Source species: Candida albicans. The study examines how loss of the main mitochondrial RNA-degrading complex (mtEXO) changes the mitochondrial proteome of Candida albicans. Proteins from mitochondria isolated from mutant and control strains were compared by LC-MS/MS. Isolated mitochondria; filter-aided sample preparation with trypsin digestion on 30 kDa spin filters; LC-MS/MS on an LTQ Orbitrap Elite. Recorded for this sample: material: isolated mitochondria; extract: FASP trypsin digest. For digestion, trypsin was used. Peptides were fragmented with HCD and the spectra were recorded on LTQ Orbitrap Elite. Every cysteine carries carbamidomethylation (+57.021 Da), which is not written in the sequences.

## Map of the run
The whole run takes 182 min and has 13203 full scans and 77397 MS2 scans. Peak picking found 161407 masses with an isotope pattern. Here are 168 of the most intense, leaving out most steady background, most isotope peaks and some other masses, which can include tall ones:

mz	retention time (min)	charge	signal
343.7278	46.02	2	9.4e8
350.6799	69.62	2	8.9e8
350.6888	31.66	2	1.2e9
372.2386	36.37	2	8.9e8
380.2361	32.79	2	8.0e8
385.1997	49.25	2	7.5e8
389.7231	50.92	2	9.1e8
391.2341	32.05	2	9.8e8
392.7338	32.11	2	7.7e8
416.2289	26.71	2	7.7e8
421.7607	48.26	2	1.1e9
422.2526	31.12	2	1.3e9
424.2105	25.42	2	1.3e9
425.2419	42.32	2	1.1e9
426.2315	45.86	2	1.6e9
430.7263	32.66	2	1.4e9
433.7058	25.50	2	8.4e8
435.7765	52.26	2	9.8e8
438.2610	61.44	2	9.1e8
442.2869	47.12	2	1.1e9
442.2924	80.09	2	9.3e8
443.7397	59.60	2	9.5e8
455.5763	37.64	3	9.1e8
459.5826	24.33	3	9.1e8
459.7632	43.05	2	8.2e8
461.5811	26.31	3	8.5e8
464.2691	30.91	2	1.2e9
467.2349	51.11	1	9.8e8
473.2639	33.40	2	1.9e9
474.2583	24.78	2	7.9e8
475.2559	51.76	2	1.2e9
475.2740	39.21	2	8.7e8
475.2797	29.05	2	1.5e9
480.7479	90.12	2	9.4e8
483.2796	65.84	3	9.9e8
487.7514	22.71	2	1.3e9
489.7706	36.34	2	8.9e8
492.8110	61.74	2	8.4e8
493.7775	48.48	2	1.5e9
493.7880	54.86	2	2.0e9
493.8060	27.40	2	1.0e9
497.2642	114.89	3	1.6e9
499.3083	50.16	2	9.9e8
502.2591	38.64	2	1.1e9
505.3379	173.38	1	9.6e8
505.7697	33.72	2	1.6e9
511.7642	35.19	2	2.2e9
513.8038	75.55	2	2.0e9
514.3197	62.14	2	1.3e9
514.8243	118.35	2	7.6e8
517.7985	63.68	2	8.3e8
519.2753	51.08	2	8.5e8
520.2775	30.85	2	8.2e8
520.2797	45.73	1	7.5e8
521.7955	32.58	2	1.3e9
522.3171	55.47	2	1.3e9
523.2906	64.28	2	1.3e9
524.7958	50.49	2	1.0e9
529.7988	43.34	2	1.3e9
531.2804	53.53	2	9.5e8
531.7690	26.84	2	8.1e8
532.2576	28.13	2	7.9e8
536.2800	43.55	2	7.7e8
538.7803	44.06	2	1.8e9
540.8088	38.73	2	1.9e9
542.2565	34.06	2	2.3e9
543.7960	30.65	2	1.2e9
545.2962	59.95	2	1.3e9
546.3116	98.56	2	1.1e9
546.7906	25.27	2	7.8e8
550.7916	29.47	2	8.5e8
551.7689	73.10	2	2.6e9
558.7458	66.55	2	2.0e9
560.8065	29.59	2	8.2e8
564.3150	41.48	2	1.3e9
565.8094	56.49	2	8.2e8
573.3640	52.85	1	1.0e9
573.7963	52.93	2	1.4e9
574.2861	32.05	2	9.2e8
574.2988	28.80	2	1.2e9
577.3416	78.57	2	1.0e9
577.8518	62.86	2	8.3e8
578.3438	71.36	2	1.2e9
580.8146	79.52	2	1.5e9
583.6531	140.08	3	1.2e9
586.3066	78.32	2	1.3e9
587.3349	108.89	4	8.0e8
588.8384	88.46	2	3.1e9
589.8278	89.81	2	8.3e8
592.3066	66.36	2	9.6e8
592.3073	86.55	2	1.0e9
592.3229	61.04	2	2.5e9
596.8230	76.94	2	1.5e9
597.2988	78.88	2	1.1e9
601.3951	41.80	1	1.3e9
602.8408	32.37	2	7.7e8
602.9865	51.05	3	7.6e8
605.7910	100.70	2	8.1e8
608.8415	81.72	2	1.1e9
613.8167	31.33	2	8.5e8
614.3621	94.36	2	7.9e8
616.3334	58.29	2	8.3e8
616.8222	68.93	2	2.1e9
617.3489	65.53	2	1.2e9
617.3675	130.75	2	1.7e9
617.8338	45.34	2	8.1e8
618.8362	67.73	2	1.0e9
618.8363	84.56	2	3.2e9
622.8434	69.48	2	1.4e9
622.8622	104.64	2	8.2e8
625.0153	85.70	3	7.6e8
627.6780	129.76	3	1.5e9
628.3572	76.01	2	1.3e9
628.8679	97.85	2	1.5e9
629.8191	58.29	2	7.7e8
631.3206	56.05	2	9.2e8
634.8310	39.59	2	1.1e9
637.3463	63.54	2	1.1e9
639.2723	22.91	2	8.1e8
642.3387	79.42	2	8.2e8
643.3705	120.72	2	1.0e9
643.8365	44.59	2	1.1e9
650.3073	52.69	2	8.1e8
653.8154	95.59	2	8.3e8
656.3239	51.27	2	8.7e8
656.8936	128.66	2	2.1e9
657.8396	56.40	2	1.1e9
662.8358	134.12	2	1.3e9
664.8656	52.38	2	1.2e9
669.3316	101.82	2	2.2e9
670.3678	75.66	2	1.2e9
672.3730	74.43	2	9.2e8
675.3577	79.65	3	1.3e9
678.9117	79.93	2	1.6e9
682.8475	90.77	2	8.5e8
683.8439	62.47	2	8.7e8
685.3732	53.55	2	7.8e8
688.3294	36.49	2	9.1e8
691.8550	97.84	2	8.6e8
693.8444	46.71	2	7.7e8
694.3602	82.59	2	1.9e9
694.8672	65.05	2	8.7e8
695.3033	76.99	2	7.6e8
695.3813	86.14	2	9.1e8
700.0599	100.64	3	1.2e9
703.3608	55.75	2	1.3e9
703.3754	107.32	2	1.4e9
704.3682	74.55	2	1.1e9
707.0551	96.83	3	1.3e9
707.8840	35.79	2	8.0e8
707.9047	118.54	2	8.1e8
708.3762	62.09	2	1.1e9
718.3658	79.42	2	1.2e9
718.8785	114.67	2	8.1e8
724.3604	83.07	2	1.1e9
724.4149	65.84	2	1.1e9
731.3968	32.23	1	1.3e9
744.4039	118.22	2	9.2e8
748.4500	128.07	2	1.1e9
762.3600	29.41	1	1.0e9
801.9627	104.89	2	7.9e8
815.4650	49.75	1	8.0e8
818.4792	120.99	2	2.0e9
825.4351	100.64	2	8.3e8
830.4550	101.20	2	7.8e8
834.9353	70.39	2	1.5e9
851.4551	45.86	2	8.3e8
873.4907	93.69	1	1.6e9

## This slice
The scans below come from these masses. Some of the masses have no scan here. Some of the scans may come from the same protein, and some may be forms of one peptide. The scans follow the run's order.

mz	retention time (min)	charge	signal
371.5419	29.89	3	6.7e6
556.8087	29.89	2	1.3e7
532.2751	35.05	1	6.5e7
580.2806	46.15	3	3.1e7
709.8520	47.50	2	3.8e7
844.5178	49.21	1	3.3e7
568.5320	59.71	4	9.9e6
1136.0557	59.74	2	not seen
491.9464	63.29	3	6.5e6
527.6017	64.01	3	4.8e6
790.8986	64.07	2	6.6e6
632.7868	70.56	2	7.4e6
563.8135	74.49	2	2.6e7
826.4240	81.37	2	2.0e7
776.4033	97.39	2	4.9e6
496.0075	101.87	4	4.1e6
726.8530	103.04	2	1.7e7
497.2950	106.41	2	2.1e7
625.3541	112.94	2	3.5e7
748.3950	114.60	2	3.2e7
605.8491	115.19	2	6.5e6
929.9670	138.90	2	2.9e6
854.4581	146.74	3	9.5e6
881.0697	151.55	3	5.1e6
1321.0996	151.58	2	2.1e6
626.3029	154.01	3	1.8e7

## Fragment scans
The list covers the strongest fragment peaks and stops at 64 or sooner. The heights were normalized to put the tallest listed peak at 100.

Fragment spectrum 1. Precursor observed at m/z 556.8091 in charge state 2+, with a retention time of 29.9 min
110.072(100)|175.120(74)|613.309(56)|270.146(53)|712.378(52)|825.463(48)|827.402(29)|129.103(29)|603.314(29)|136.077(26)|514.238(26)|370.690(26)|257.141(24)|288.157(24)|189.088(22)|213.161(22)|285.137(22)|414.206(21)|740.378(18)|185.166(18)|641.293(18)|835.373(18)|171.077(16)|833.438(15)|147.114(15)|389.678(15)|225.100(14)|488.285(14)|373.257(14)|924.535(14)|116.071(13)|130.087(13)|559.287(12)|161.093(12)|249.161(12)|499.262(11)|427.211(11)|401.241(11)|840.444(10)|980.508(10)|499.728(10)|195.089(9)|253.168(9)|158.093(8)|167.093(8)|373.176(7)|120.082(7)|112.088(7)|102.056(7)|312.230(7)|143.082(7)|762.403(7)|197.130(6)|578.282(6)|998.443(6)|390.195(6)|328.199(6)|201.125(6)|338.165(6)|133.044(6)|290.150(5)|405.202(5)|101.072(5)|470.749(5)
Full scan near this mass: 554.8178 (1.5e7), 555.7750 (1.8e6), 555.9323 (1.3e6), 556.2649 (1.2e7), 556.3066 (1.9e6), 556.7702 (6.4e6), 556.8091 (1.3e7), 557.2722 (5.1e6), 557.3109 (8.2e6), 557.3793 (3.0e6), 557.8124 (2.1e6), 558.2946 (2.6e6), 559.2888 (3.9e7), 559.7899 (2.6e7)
What each peak is:
175.120 y1
290.150 y2
427.211 y3
514.238 y4
613.309 y5
712.378 y6
825.463 y7
924.535 y8
189.088 b2
288.157 b3
401.241 b4
158.093 y1-17
171.077 b2-18
270.146 b3-18
161.093 a2
185.166 VL-28 internal
201.125 TV internal
213.161 VL internal
225.100 SH internal
312.230 VLV internal
110.072 immonium H
112.088 immonium R-17
Rank 1: STVLVVSHDR - confident, 99%
Source protein: AAA family ATPase (GCN20, Q5ABB0)

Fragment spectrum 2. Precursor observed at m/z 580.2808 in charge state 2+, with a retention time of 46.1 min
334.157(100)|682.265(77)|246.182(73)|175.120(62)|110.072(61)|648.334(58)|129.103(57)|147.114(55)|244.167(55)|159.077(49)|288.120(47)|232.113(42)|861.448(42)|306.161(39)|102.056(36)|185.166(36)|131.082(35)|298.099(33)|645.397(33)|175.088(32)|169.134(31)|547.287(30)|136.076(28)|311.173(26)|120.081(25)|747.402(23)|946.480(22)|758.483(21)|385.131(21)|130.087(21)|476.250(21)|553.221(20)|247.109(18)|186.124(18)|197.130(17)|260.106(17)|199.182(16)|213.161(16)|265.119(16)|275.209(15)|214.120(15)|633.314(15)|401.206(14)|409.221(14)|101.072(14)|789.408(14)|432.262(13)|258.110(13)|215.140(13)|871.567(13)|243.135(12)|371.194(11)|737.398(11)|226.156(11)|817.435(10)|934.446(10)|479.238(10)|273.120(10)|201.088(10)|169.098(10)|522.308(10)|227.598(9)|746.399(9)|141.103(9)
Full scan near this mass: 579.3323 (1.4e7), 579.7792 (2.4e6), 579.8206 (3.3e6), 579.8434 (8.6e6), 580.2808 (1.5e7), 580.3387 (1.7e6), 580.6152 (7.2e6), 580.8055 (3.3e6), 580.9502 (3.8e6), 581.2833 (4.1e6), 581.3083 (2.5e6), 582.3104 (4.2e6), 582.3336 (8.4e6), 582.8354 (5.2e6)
What each peak is:
175.120 y1
409.221 y3
522.308 y4
737.398 y6
102.056 a1
265.119 a2
101.072 immonium Q
136.076 immonium Y
Rank 1: EYESQLAYR with an M+1 precursor - possible, 55%; something unlisted - possible, 45%
Source protein: AAA family ATPase (GCN20, Q5ABB0), if the peptide is right

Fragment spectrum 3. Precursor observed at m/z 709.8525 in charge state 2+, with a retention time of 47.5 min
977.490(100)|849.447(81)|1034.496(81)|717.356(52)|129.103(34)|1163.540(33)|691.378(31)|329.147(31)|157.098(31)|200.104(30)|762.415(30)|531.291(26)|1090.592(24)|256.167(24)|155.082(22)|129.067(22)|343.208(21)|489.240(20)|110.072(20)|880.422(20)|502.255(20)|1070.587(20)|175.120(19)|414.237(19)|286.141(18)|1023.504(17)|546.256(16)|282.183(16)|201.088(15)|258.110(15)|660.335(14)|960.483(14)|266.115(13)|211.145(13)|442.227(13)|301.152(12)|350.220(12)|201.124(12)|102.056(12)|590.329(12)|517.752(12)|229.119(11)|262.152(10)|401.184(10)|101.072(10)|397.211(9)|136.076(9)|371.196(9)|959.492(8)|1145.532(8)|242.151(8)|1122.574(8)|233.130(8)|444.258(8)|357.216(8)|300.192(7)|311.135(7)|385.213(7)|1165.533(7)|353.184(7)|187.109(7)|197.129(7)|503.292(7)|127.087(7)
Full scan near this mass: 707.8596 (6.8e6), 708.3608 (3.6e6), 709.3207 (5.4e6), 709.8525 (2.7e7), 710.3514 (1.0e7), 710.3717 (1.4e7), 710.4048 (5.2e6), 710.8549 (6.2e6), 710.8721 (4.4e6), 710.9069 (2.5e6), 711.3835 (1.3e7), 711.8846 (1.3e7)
What each peak is:
175.120 y1
343.208 y3
444.258 y4
531.291 y5
660.335 y6
717.356 y7
880.422 y8
489.240 y9^2+
1034.496 y10
517.752 y10^2+
1163.540 y11
157.098 b2
256.167 b3
385.213 b4
442.227 b5
1145.532 y11-18
129.103 a2
357.216 a4
414.237 a5
286.141 GVE internal
102.056 immonium E
136.076 immonium Y
Rank 1: VGVEGPYGESTPAR - confident, 99%
Source protein: Ferric reductase NAD binding domain family protein (FOB64_004112, A0A8H6BWJ1)
Likely also present: AGAELQSATSAAVSR (2+, m/z 709.87): b2 129.067, b3 200.104, y2 262.152, b4 329.147, y6 590.329, y7 691.378, y8 762.415, y9 849.447, y11 1090.592

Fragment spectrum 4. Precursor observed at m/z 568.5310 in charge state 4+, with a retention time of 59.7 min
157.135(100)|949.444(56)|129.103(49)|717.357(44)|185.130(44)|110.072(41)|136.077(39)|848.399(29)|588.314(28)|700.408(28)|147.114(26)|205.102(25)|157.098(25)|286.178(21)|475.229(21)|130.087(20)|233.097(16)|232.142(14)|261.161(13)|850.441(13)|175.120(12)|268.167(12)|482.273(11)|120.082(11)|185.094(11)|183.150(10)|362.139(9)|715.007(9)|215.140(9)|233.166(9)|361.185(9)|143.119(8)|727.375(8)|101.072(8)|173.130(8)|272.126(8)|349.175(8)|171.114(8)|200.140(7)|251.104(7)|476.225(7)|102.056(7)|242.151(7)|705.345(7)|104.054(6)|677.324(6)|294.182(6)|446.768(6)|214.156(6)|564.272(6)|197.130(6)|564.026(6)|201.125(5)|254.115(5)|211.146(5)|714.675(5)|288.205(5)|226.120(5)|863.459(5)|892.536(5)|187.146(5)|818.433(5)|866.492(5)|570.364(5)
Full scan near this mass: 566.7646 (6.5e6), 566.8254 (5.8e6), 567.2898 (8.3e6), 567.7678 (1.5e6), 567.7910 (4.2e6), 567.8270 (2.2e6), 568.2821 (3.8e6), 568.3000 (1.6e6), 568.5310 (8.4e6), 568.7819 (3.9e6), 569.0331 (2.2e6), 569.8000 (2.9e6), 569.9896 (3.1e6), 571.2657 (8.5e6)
What each peak is:
147.114 y1
349.175 y3
705.345 y6
818.433 y7
714.675 y18^3+
129.103 y1-18
130.087 y1-17
564.026 parent-17^4+
101.072 immonium Q
102.056 immonium E
110.072 immonium H
564.272 parent-17^4+ isotope
715.007 y18^3+ isotope
Rank 1: KLDNERDDLESHLQEVSDK with an M+1 precursor - likely, 80%; something unlisted - unlikely, 20%
Source protein: AAA family ATPase (GCN20, Q5ABB0), if the peptide is right

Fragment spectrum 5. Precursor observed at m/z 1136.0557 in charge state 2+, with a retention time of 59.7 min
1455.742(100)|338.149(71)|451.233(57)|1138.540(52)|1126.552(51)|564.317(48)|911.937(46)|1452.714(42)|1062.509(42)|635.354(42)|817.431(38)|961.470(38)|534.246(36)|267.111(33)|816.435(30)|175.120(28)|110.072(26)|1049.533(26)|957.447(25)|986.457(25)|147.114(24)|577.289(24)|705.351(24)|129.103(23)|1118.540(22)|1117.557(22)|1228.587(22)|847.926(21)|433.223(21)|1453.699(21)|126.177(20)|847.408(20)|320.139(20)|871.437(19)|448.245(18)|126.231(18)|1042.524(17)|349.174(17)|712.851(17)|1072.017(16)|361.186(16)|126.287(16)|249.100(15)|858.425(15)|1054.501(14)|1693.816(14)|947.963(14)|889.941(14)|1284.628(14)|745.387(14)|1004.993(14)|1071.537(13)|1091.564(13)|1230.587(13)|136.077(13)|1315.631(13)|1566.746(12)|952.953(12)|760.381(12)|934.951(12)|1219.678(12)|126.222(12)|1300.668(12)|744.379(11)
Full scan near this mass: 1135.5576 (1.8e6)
What each peak is:
147.114 y1
349.174 y3
448.245 y4
577.289 y5
705.351 y6
1042.524 y9
1284.628 y11
957.447 y16^2+
871.437 b7
986.457 b8
1228.587 b10
1315.631 b11
1693.816 b14
847.408 b14^2+
911.937 b15^2+
961.470 b16^2+
1004.993 b17^2+
1062.509 b18^2+
129.103 y1-18
952.953 b16-17^2+
1126.552 parent-18^2+
110.072 immonium H
Rank 1: KLDNERDDLESHLQEVSDK with an M+1 precursor - confident, 99%
Source protein: AAA family ATPase (GCN20, Q5ABB0)

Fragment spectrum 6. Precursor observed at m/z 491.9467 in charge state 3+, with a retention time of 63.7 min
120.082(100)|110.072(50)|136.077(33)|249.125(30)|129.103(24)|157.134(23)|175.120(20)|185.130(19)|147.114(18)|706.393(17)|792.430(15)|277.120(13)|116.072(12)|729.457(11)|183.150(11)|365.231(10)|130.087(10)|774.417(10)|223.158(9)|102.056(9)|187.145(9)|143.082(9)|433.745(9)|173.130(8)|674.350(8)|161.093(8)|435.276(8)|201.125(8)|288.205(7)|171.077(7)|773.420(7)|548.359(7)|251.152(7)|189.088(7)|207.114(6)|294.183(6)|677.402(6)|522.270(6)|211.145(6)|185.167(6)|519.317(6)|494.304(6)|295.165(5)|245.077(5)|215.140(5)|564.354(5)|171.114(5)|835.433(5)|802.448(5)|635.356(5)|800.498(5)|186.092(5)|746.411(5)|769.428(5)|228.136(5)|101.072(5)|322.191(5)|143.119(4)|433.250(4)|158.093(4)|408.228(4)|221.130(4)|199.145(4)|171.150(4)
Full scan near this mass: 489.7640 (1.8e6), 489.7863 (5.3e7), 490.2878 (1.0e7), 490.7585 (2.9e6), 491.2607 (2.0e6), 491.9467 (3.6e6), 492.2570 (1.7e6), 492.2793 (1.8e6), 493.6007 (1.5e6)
What each peak is:
175.120 y1
288.205 y2
674.350 y5
773.420 y6
251.152 b2
564.354 b5
158.093 y1-17
223.158 a2
101.072 immonium Q
102.056 immonium E
110.072 immonium H
Rank 1: HISILHVEQEIR - confident, 99%
Source protein: AAA family ATPase (GCN20, Q5ABB0)
Likely also present: STDEIIFR (2+, m/z 490.76): b2 189.088, y2 322.191, y3 435.276, y4 548.359, y5 677.402, y6 792.430

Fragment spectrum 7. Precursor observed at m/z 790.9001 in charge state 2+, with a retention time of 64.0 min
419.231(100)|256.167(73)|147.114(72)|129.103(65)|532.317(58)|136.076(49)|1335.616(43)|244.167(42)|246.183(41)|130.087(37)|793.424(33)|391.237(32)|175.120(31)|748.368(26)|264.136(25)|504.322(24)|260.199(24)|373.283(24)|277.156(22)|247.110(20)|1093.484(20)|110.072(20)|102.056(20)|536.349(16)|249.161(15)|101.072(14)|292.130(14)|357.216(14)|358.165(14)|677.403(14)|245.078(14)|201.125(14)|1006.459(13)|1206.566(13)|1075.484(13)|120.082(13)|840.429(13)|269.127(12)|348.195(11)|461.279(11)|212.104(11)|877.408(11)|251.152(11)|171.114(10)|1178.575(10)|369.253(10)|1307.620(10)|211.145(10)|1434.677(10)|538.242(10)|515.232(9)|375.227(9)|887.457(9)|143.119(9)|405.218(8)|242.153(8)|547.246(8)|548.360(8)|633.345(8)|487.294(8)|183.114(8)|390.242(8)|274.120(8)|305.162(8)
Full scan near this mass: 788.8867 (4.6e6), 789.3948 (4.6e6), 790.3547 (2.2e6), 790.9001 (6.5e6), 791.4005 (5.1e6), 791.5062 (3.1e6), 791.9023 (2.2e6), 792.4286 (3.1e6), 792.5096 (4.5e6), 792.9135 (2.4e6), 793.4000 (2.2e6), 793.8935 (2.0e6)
What each peak is:
147.114 y1
246.183 y2
375.227 y3
633.345 b5
748.368 b6
877.408 b7
1006.459 b8
1093.484 b9
547.246 b9^2+
1206.566 b10
1335.616 b11
1434.677 b12
129.103 y1-18
130.087 y1-17
357.216 y3-18
1075.484 b9-18
538.242 b9-18^2+
1178.575 a10
1307.620 a11
102.056 immonium E
120.082 immonium F
Rank 1: LRSEFDEESLEVK - confident, 98%
Source protein: AAA family ATPase (GCN20, Q5ABB0)

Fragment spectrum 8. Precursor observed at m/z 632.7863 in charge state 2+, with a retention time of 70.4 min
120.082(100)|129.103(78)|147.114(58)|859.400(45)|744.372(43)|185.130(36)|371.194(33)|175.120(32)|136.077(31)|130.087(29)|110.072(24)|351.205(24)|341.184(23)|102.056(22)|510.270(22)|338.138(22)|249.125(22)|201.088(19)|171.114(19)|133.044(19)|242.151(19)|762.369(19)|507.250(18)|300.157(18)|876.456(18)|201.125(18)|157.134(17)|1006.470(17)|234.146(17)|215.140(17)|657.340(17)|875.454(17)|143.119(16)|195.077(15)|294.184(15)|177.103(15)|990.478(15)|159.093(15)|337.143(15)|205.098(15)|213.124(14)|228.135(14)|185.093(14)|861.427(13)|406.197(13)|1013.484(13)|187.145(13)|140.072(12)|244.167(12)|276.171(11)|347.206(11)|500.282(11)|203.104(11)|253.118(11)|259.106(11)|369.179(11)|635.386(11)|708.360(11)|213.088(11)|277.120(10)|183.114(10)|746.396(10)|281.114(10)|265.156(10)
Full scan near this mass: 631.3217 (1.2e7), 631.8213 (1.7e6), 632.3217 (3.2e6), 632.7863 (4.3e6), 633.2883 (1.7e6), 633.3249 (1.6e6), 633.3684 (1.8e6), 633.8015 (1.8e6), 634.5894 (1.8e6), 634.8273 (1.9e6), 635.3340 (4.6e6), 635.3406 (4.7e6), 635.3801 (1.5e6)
What each peak is:
175.120 y1
276.171 y2
347.206 y3
510.270 y4
657.340 y5
744.372 y6
859.400 y7
1006.470 y8
259.106 b3
120.082 immonium F
136.077 immonium Y
Rank 1: GSNFDSFYATR - confident, 99%
Source protein: AAA family ATPase (GCN20, Q5ABB0)

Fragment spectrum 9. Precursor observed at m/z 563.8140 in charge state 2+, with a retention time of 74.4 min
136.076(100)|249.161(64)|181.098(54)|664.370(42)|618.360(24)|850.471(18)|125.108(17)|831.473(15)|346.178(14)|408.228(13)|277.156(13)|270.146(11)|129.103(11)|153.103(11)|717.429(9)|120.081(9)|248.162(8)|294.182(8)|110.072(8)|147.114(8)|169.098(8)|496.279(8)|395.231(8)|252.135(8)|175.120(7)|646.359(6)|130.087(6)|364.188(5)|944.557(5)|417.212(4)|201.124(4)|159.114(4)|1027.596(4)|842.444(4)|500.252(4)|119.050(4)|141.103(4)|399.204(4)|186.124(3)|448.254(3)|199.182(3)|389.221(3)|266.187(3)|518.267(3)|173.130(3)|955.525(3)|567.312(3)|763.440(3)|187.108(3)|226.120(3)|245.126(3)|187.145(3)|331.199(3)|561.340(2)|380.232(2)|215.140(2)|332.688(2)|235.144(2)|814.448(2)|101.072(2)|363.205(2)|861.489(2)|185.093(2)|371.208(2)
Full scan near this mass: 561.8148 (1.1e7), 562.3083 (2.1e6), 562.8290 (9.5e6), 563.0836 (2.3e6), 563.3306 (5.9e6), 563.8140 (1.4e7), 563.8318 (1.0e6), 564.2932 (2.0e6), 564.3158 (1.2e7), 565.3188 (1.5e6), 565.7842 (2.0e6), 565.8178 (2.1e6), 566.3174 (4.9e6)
What each peak is:
147.114 y1
248.162 y2
395.231 y3
496.279 y4
567.312 y5
664.370 y6
332.688 y6^2+
763.440 y7
850.471 y8
277.156 b2
364.188 b3
129.103 y1-18
130.087 y1-17
646.359 y6-18
346.178 b3-18
249.161 a2
141.103 PA-28 internal
159.114 SV-28 internal
169.098 PA internal
173.130 IS-28 internal
187.108 SV internal
201.124 IS internal
252.135 PAT-18 internal
270.146 PAT internal
417.212 PATF internal
518.267 PATFT internal
120.081 immonium F
136.076 immonium Y
Rank 1: YISVPATFTK - confident, 99%
Source protein: Ferric reductase NAD binding domain family protein (FOB64_004112, A0A8H6BWJ1)

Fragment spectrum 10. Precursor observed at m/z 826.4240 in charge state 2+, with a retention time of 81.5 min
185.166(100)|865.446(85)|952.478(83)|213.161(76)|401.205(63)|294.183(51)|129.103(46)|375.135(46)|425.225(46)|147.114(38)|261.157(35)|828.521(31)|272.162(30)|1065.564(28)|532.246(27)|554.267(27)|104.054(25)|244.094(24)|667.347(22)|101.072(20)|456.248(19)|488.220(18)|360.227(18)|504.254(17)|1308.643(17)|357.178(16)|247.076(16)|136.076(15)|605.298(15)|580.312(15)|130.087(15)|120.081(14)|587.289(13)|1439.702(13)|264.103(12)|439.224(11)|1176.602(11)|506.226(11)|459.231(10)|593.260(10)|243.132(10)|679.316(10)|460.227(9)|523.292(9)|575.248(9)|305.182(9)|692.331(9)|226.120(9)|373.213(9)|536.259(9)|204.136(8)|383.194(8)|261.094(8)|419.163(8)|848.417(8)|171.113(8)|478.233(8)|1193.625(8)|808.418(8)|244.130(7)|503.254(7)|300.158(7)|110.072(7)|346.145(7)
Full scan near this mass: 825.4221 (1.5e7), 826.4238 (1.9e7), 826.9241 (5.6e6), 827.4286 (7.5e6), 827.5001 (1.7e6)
What each peak is:
147.114 y1
261.157 y2
360.227 y3
523.292 y4
580.312 y5
667.347 y6
865.446 y8
952.478 y9
1065.564 y10
1193.625 y11
1308.643 y12
1439.702 y13
213.161 b2
459.231 b4
587.289 b5
129.103 y1-18
130.087 y1-17
244.130 y2-17
848.417 y8-17
1176.602 y11-17
185.166 a2
244.094 DQ internal
247.076 MD internal
346.145 VMD internal
357.178 DQL internal
375.135 MDQ internal
488.220 MDQL internal
506.226 PTSGY internal
605.298 PTSGYV internal
101.072 immonium Q
104.054 immonium M
136.076 immonium Y
Rank 1: LVMDQLSPTSGYVNK - confident, 99%
Source protein: AAA family ATPase (GCN20, Q5ABB0)

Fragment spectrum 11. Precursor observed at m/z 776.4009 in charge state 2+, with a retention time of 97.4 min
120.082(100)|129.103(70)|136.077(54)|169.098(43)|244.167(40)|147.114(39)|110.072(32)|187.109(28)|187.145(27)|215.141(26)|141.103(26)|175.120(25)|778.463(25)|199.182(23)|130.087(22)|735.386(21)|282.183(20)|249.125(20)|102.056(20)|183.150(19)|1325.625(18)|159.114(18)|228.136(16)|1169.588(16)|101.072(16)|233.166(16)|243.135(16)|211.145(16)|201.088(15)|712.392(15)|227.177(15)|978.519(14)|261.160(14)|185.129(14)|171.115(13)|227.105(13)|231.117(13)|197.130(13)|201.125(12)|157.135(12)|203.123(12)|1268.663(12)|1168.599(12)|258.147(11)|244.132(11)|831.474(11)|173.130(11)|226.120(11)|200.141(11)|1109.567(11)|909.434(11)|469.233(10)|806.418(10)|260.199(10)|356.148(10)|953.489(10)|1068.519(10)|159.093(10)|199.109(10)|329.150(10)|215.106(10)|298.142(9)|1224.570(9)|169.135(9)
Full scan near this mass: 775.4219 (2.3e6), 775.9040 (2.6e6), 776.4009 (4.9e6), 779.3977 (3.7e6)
What each peak is:
175.120 y1
831.474 y7
1109.567 y9
1224.570 y10
1325.625 y11
227.177 b2
199.182 a2
102.056 immonium E
136.077 immonium Y
Rank 1: LLTDDYSEEVVLR - probable, 90%
Source protein: Ferric reductase NAD binding domain family protein (FOB64_004112, A0A8H6BWJ1)

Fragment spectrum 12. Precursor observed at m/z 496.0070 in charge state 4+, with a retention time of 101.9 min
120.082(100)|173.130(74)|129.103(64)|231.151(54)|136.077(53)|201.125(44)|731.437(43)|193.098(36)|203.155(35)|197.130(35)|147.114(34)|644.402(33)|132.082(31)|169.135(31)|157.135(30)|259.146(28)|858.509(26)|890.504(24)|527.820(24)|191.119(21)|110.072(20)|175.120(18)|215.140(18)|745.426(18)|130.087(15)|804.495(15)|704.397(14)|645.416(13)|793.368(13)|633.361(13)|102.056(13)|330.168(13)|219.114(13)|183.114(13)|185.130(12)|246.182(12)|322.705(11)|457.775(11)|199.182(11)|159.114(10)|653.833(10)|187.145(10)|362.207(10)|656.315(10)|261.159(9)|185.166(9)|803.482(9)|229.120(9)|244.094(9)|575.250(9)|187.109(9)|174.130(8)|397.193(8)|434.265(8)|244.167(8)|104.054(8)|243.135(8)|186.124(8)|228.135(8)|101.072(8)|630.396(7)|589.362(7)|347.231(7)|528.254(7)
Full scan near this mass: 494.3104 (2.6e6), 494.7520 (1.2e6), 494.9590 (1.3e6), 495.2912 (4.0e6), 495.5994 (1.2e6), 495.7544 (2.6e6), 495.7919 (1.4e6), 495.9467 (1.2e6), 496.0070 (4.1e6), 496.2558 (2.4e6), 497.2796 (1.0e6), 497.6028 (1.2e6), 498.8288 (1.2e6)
What each peak is:
175.120 y1
528.254 y4
656.315 y5
793.368 y6
397.193 y6^2+
653.833 y11^2+
219.114 b2
191.119 a2
101.072 immonium Q
102.056 immonium E
110.072 immonium H
120.082 immonium F
Rank 1: AFLNEVATDIIHQHSER with an M+1 precursor - probable, 90%
Source protein: AAA family ATPase (GCN20, Q5ABB0)

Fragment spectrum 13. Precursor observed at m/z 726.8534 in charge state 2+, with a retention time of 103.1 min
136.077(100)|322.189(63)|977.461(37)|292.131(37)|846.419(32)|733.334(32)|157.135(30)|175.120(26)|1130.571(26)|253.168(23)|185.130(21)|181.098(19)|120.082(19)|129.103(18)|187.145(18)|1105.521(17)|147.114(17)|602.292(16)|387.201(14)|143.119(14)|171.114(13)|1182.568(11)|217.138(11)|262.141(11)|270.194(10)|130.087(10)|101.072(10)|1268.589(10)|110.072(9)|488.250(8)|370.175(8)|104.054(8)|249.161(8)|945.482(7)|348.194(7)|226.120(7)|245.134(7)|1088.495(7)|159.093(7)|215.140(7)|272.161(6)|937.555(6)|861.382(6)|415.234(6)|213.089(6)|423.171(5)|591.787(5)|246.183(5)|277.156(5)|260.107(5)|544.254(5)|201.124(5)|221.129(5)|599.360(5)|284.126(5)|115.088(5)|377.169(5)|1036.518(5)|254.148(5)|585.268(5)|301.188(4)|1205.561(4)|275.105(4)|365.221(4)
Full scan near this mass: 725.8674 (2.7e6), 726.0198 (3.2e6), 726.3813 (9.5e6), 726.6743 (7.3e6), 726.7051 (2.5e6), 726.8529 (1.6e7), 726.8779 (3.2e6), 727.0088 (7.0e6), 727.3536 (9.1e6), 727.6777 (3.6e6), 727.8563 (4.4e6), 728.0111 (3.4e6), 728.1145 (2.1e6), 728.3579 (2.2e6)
What each peak is:
175.120 y1
387.201 y3
488.250 y4
602.292 y5
733.334 y6
846.419 y7
977.461 y8
1105.521 y9
1268.589 y10
185.130 b2
348.194 b3
370.175 y3-17
585.268 y5-17
1088.495 y9-17
544.254 y9-18^2+
157.135 a2
213.089 PD internal
217.138 ML-28 internal
245.134 ML internal
249.161 LY-28 internal
260.107 QM internal
277.156 LY internal
292.131 YQ internal
423.171 YQM internal
101.072 immonium Q
104.054 immonium M
136.077 immonium Y
Rank 1: ALYQMLMNTPDR - confident, 99%
Source protein: Ferric reductase NAD binding domain family protein (FOB64_004112, A0A8H6BWJ1)

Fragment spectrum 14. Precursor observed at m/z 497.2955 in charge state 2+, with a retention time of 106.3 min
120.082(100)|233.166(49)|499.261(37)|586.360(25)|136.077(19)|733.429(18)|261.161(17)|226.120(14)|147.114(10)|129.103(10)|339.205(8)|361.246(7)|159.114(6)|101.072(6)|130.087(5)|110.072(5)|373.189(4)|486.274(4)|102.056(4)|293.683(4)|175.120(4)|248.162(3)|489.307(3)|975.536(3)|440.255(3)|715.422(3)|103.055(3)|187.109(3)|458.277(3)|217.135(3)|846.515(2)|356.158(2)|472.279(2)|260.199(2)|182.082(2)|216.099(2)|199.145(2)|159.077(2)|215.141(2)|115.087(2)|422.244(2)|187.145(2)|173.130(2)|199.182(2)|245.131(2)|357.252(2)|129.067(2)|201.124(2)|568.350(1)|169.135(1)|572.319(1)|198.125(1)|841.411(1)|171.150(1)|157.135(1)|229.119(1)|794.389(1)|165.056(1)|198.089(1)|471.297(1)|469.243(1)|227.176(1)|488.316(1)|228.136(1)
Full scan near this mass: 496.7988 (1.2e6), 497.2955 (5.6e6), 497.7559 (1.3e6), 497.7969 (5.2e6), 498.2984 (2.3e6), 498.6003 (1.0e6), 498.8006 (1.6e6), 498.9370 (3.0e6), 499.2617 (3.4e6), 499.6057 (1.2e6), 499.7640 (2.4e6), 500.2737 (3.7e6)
What each peak is:
147.114 y1
248.162 y2
361.246 y3
489.307 y4
586.360 y5
293.683 y5^2+
733.429 y6
846.515 y7
261.161 b2
129.103 y1-18
130.087 y1-17
471.297 y4-18
472.279 y4-17
568.350 y5-18
715.422 y6-18
233.166 a2
187.145 LT-28 internal
198.125 PQ-28 internal
215.141 LT internal
217.135 FP-28 internal
226.120 PQ internal
245.131 FP internal
339.205 PQL internal
373.189 FPQ internal
440.255 PQLT internal
486.274 LFPQ internal
101.072 immonium Q
120.082 immonium F
Rank 1: FLFPQLTK - confident, 99%
Source protein: Ferric reductase NAD binding domain family protein (FOB64_004112, A0A8H6BWJ1)

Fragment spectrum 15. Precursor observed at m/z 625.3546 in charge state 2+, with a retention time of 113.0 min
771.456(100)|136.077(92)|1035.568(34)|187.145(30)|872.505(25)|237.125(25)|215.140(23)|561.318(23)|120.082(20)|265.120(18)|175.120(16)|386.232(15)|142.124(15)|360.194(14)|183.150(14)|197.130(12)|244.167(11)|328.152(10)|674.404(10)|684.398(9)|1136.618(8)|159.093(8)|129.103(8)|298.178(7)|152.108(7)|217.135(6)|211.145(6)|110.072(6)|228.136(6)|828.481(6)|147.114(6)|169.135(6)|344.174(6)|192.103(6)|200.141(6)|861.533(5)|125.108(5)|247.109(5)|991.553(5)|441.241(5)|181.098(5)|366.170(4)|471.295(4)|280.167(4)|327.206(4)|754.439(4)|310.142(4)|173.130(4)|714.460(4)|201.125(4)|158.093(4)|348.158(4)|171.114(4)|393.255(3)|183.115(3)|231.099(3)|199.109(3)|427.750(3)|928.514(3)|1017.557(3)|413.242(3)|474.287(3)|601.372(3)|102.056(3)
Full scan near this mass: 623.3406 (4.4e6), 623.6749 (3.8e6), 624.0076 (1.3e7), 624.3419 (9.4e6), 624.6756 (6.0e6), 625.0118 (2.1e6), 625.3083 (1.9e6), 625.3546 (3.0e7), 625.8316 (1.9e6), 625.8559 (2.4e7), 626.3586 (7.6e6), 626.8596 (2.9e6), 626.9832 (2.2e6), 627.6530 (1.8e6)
What each peak is:
175.120 y1
474.287 y3
561.318 y4
674.404 y5
771.456 y6
386.232 y6^2+
872.505 y7
1035.568 y8
1136.618 y9
215.140 b2
158.093 y1-17
344.174 y2-17
427.750 y7-18^2+
1017.557 y8-18
197.130 b2-18
360.194 b3-18
187.145 a2
171.114 TP-28 internal
173.130 IS-28 internal
181.098 TP-18 internal
183.115 IS-18 internal
183.150 PI-28 internal
199.109 TP internal
201.125 IS internal
211.145 PI internal
237.125 TY-28 internal
247.109 TY-18 internal
265.120 TY internal
280.167 PIS-18 internal
298.178 PIS internal
348.158 TYT-18 internal
366.170 TYT internal
136.077 immonium Y
159.093 immonium W
Rank 1: LTYTPISIWR - confident, 99%
Source protein: Ferric reductase NAD binding domain family protein (FOB64_004112, A0A8H6BWJ1)

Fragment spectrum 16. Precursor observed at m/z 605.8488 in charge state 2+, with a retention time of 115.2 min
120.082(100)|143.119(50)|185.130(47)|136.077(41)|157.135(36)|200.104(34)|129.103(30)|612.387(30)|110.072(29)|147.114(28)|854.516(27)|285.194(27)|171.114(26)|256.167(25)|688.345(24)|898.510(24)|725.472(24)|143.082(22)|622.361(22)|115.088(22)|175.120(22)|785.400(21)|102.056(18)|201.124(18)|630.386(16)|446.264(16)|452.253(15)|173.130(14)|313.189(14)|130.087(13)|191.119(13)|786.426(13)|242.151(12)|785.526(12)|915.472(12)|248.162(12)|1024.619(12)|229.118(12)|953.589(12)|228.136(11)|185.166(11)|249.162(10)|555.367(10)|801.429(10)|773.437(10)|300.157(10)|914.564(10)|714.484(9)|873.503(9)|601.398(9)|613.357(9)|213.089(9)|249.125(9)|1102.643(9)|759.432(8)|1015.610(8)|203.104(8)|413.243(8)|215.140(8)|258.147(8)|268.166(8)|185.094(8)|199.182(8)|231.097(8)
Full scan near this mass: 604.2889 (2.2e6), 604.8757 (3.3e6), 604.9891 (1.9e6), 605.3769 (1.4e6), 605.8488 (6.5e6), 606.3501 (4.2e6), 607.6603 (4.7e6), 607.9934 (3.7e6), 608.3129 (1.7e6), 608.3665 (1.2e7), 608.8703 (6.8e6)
What each peak is:
147.114 y1
248.162 y2
452.253 y4
622.361 y6
898.510 y8
143.082 b2
200.104 b3
313.189 b4
129.103 y1-18
130.087 y1-17
115.088 a2
285.194 a4
228.136 GLG internal
242.151 AGI internal
120.082 immonium F
136.077 immonium Y
Rank 1: AAGILYGLGFTK - confident, 99%
Source protein: AAA family ATPase (GCN20, Q5ABB0)

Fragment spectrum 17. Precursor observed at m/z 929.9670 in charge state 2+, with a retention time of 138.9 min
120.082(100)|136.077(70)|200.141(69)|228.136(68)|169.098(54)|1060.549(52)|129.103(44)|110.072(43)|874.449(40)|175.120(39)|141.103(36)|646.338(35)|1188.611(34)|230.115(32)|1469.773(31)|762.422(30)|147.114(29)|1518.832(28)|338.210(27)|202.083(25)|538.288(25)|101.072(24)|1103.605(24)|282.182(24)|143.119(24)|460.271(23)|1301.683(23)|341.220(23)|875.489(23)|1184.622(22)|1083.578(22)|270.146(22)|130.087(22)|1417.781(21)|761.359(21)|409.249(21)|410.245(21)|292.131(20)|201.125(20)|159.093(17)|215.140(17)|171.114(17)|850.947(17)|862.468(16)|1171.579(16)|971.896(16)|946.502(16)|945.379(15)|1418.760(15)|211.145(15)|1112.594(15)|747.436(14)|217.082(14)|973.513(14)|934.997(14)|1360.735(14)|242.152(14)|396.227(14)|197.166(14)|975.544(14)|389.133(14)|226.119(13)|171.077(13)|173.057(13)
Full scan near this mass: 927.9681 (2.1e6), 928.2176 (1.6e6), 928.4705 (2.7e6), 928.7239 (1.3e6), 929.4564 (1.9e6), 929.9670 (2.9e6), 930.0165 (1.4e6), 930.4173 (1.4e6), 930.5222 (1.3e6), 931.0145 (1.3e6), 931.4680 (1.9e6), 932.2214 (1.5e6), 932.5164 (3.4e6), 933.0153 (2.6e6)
What each peak is:
175.120 y1
460.271 y3
646.338 y5
761.359 y6
874.449 y7
973.513 y8
1060.549 y9
1188.611 y10
1301.683 y11
1469.773 y13
173.057 b2
389.133 b4
1171.579 y10-17
270.146 TPA internal
282.182 PAL internal
410.245 PALQ internal
101.072 immonium Q
159.093 immonium W
Rank 1: GDDTPALQSVLDADVWR with an M+1 precursor - probable, 90%
Source protein: AAA family ATPase (GCN20, Q5ABB0)

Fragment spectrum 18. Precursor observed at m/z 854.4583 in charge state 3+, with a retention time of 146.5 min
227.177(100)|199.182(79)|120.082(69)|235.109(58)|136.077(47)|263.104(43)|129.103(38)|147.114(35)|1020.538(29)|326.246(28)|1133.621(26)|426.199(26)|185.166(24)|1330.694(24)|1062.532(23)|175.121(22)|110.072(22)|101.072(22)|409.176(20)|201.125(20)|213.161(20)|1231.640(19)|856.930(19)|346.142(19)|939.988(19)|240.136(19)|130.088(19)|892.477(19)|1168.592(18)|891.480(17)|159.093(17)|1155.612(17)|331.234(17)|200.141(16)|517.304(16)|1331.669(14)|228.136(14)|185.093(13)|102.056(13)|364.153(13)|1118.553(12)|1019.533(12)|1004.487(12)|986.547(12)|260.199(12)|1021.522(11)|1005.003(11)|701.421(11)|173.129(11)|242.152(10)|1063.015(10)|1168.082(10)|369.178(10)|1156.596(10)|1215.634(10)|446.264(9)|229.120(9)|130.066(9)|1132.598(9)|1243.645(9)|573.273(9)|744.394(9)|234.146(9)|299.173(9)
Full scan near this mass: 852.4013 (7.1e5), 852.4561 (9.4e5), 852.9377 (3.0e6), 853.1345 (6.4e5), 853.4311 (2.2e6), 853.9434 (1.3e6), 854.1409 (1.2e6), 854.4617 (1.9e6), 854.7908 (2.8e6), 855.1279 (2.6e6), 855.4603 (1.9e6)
What each peak is:
147.114 y1
260.199 y2
331.234 y3
446.264 y4
517.304 y5
701.421 y7
986.547 y10
1330.694 y13
939.988 y18^2+
1004.487 y19^2+
1118.553 y21^2+
1168.082 y22^2+
227.177 b2
326.246 b3
129.103 y1-18
130.088 y1-17
1215.634 y23-18^2+
199.182 a2
299.173 QGL internal
101.072 immonium Q
102.056 immonium E
110.072 immonium H
1168.592 y22^2+ isotope
Rank 1: ILVLDEPSNHLDTQGLDALADALK - confident, 99%
Source protein: AAA family ATPase (GCN20, Q5ABB0)

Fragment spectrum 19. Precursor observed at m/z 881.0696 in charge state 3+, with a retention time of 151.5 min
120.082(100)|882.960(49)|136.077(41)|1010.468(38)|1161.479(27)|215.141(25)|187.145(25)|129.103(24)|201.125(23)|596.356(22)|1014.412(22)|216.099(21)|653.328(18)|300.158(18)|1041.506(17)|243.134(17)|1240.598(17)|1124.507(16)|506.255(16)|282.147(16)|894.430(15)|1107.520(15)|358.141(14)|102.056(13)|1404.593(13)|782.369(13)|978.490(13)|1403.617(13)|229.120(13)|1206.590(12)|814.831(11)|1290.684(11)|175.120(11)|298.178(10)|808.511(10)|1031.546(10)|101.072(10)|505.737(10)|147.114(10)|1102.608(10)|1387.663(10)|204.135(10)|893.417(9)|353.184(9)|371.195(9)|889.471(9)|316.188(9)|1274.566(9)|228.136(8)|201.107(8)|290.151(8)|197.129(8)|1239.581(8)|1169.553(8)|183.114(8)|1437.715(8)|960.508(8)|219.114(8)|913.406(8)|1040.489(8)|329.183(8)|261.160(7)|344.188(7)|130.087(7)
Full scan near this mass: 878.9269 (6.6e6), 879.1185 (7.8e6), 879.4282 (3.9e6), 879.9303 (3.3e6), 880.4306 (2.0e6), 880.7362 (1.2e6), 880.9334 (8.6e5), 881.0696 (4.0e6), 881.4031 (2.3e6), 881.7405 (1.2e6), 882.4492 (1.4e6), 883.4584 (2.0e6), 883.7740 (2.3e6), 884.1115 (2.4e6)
What each peak is:
147.114 y1
204.135 y2
506.255 y6
653.328 y7
782.369 y8
913.406 y9
1010.468 y10
505.737 y10^2+
1124.507 y11
1014.412 b8
1161.479 b9
1274.566 b10
1403.617 b11
129.103 y1-18
130.087 y1-17
216.099 SAG internal
102.056 immonium E
120.082 immonium F
136.077 immonium Y
Rank 1: KEEDYDSFFLEINPMEFGSSAGK with an M+1 precursor - confident, 99%
Source protein: AAA family ATPase (GCN20, Q5ABB0)

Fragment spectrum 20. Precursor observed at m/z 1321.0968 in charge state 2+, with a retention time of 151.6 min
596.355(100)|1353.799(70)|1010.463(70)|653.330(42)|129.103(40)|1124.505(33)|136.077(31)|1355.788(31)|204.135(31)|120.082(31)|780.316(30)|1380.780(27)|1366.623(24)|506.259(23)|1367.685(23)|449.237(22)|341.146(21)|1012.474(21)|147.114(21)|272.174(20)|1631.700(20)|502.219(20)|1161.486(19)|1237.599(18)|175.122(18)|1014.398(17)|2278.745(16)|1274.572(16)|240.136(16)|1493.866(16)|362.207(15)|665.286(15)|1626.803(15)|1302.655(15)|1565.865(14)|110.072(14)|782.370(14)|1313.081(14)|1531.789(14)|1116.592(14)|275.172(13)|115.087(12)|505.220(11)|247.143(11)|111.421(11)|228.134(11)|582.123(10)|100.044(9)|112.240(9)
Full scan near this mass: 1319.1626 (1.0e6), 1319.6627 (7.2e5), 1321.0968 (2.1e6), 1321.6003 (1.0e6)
What each peak is:
147.114 y1
204.135 y2
275.172 y3
362.207 y4
449.237 y5
506.259 y6
653.330 y7
782.370 y8
1010.463 y10
1124.505 y11
1237.599 y12
1366.623 y13
1626.803 y15
502.219 b4
665.286 b5
780.316 b6
1014.398 b8
1161.486 b9
1274.572 b10
129.103 y1-18
240.136 b2-18
228.134 IN internal
120.082 immonium F
136.077 immonium Y
Rank 1: KEEDYDSFFLEINPMEFGSSAGK with an M+1 precursor - confident, 99%
Source protein: AAA family ATPase (GCN20, Q5ABB0)

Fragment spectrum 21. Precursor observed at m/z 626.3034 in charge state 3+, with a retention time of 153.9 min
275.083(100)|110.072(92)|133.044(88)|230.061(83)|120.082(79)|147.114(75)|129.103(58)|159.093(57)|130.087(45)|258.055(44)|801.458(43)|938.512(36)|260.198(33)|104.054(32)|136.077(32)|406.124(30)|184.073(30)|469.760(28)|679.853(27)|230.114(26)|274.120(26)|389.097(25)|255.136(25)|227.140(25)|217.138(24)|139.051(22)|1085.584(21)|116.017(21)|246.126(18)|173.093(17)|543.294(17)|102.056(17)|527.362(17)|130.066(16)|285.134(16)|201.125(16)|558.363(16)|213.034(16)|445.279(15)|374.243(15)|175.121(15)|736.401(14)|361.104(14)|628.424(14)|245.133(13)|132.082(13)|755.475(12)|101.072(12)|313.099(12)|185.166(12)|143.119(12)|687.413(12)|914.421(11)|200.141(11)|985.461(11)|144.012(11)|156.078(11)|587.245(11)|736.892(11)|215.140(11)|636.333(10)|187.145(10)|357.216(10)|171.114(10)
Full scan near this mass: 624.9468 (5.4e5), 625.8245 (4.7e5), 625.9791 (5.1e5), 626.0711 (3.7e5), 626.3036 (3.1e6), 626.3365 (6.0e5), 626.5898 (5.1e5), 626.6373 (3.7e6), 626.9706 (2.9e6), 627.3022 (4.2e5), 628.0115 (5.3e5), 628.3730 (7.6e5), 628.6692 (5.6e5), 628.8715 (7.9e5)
What each peak is:
147.114 y1
260.198 y2
374.243 y3
445.279 y4
558.363 y5
687.413 y6
801.458 y7
938.512 y8
469.760 y8^2+
1085.584 y9
543.294 y9^2+
636.333 y10^2+
679.853 y11^2+
736.401 y12^2+
275.083 b2
406.124 b3
129.103 y1-18
130.087 y1-17
357.216 y3-17
258.055 b2-17
389.097 b3-17
587.245 b9-17^2+
133.044 a1
201.125 LS internal
217.138 ML-28 internal
245.133 ML internal
246.126 SW-28 internal
274.120 SW internal
285.134 FH internal
102.056 immonium E
104.054 immonium M
110.072 immonium H
120.082 immonium F
159.093 immonium W
Rank 1: CNMLSWFHNELANLK - confident, 99%
Source protein: Ferric reductase NAD binding domain family protein (FOB64_004112, A0A8H6BWJ1)

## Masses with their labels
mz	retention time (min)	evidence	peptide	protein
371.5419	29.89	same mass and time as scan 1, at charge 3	STVLVVSHDR	GCN20
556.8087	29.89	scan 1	STVLVVSHDR	GCN20
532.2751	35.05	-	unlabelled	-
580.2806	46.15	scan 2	EYESQLAYR with an M+1 precursor (uncertain)	GCN20, if the peptide is right
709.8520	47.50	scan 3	VGVEGPYGESTPAR	Ferric reductase NAD binding domain family protein (A0A8H6BWJ1)
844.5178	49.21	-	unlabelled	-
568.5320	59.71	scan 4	KLDNERDDLESHLQEVSDK with an M+1 precursor (uncertain)	GCN20, if the peptide is right
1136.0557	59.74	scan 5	KLDNERDDLESHLQEVSDK with an M+1 precursor	GCN20
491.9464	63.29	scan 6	HISILHVEQEIR	GCN20
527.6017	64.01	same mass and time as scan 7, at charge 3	LRSEFDEESLEVK	GCN20
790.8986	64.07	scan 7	LRSEFDEESLEVK	GCN20
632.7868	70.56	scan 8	GSNFDSFYATR	GCN20
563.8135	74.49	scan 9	YISVPATFTK	Ferric reductase NAD binding domain family protein (A0A8H6BWJ1)
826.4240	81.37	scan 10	LVMDQLSPTSGYVNK	GCN20
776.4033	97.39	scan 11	LLTDDYSEEVVLR	Ferric reductase NAD binding domain family protein (A0A8H6BWJ1)
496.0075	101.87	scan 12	AFLNEVATDIIHQHSER with an M+1 precursor	GCN20
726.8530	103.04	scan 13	ALYQMLMNTPDR	Ferric reductase NAD binding domain family protein (A0A8H6BWJ1)
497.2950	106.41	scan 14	FLFPQLTK	Ferric reductase NAD binding domain family protein (A0A8H6BWJ1)
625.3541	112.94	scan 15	LTYTPISIWR	Ferric reductase NAD binding domain family protein (A0A8H6BWJ1)
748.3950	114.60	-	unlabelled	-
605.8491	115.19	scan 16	AAGILYGLGFTK	GCN20
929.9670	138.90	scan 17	GDDTPALQSVLDADVWR with an M+1 precursor	GCN20
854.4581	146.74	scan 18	ILVLDEPSNHLDTQGLDALADALK	GCN20
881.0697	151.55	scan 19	KEEDYDSFFLEINPMEFGSSAGK with an M+1 precursor	GCN20
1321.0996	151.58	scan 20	KEEDYDSFFLEINPMEFGSSAGK with an M+1 precursor	GCN20
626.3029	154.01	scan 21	CNMLSWFHNELANLK	Ferric reductase NAD binding domain family protein (A0A8H6BWJ1)

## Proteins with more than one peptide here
- Scans 1, 5, 6, 7, 8, 10, 12, 16, 17, 18, 19 and 20: 11 peptides of AAA family ATPase (GCN20, Q5ABB0). These scans cover residues 172-194, 254-282, 302-333, 346-357, 414-440, 446-456, 576-590 and 670-693 of its 751 residues. Scans 2 and 4 may belong here too.
- Scans 3, 9, 11, 13, 14, 15 and 21: 7 peptides of Ferric reductase NAD binding domain family protein (FOB64_004112, A0A8H6BWJ1). These scans cover residues 160-167, 169-178, 180-189, 411-423, 481-492, 498-511 and 560-574 of its 688 residues.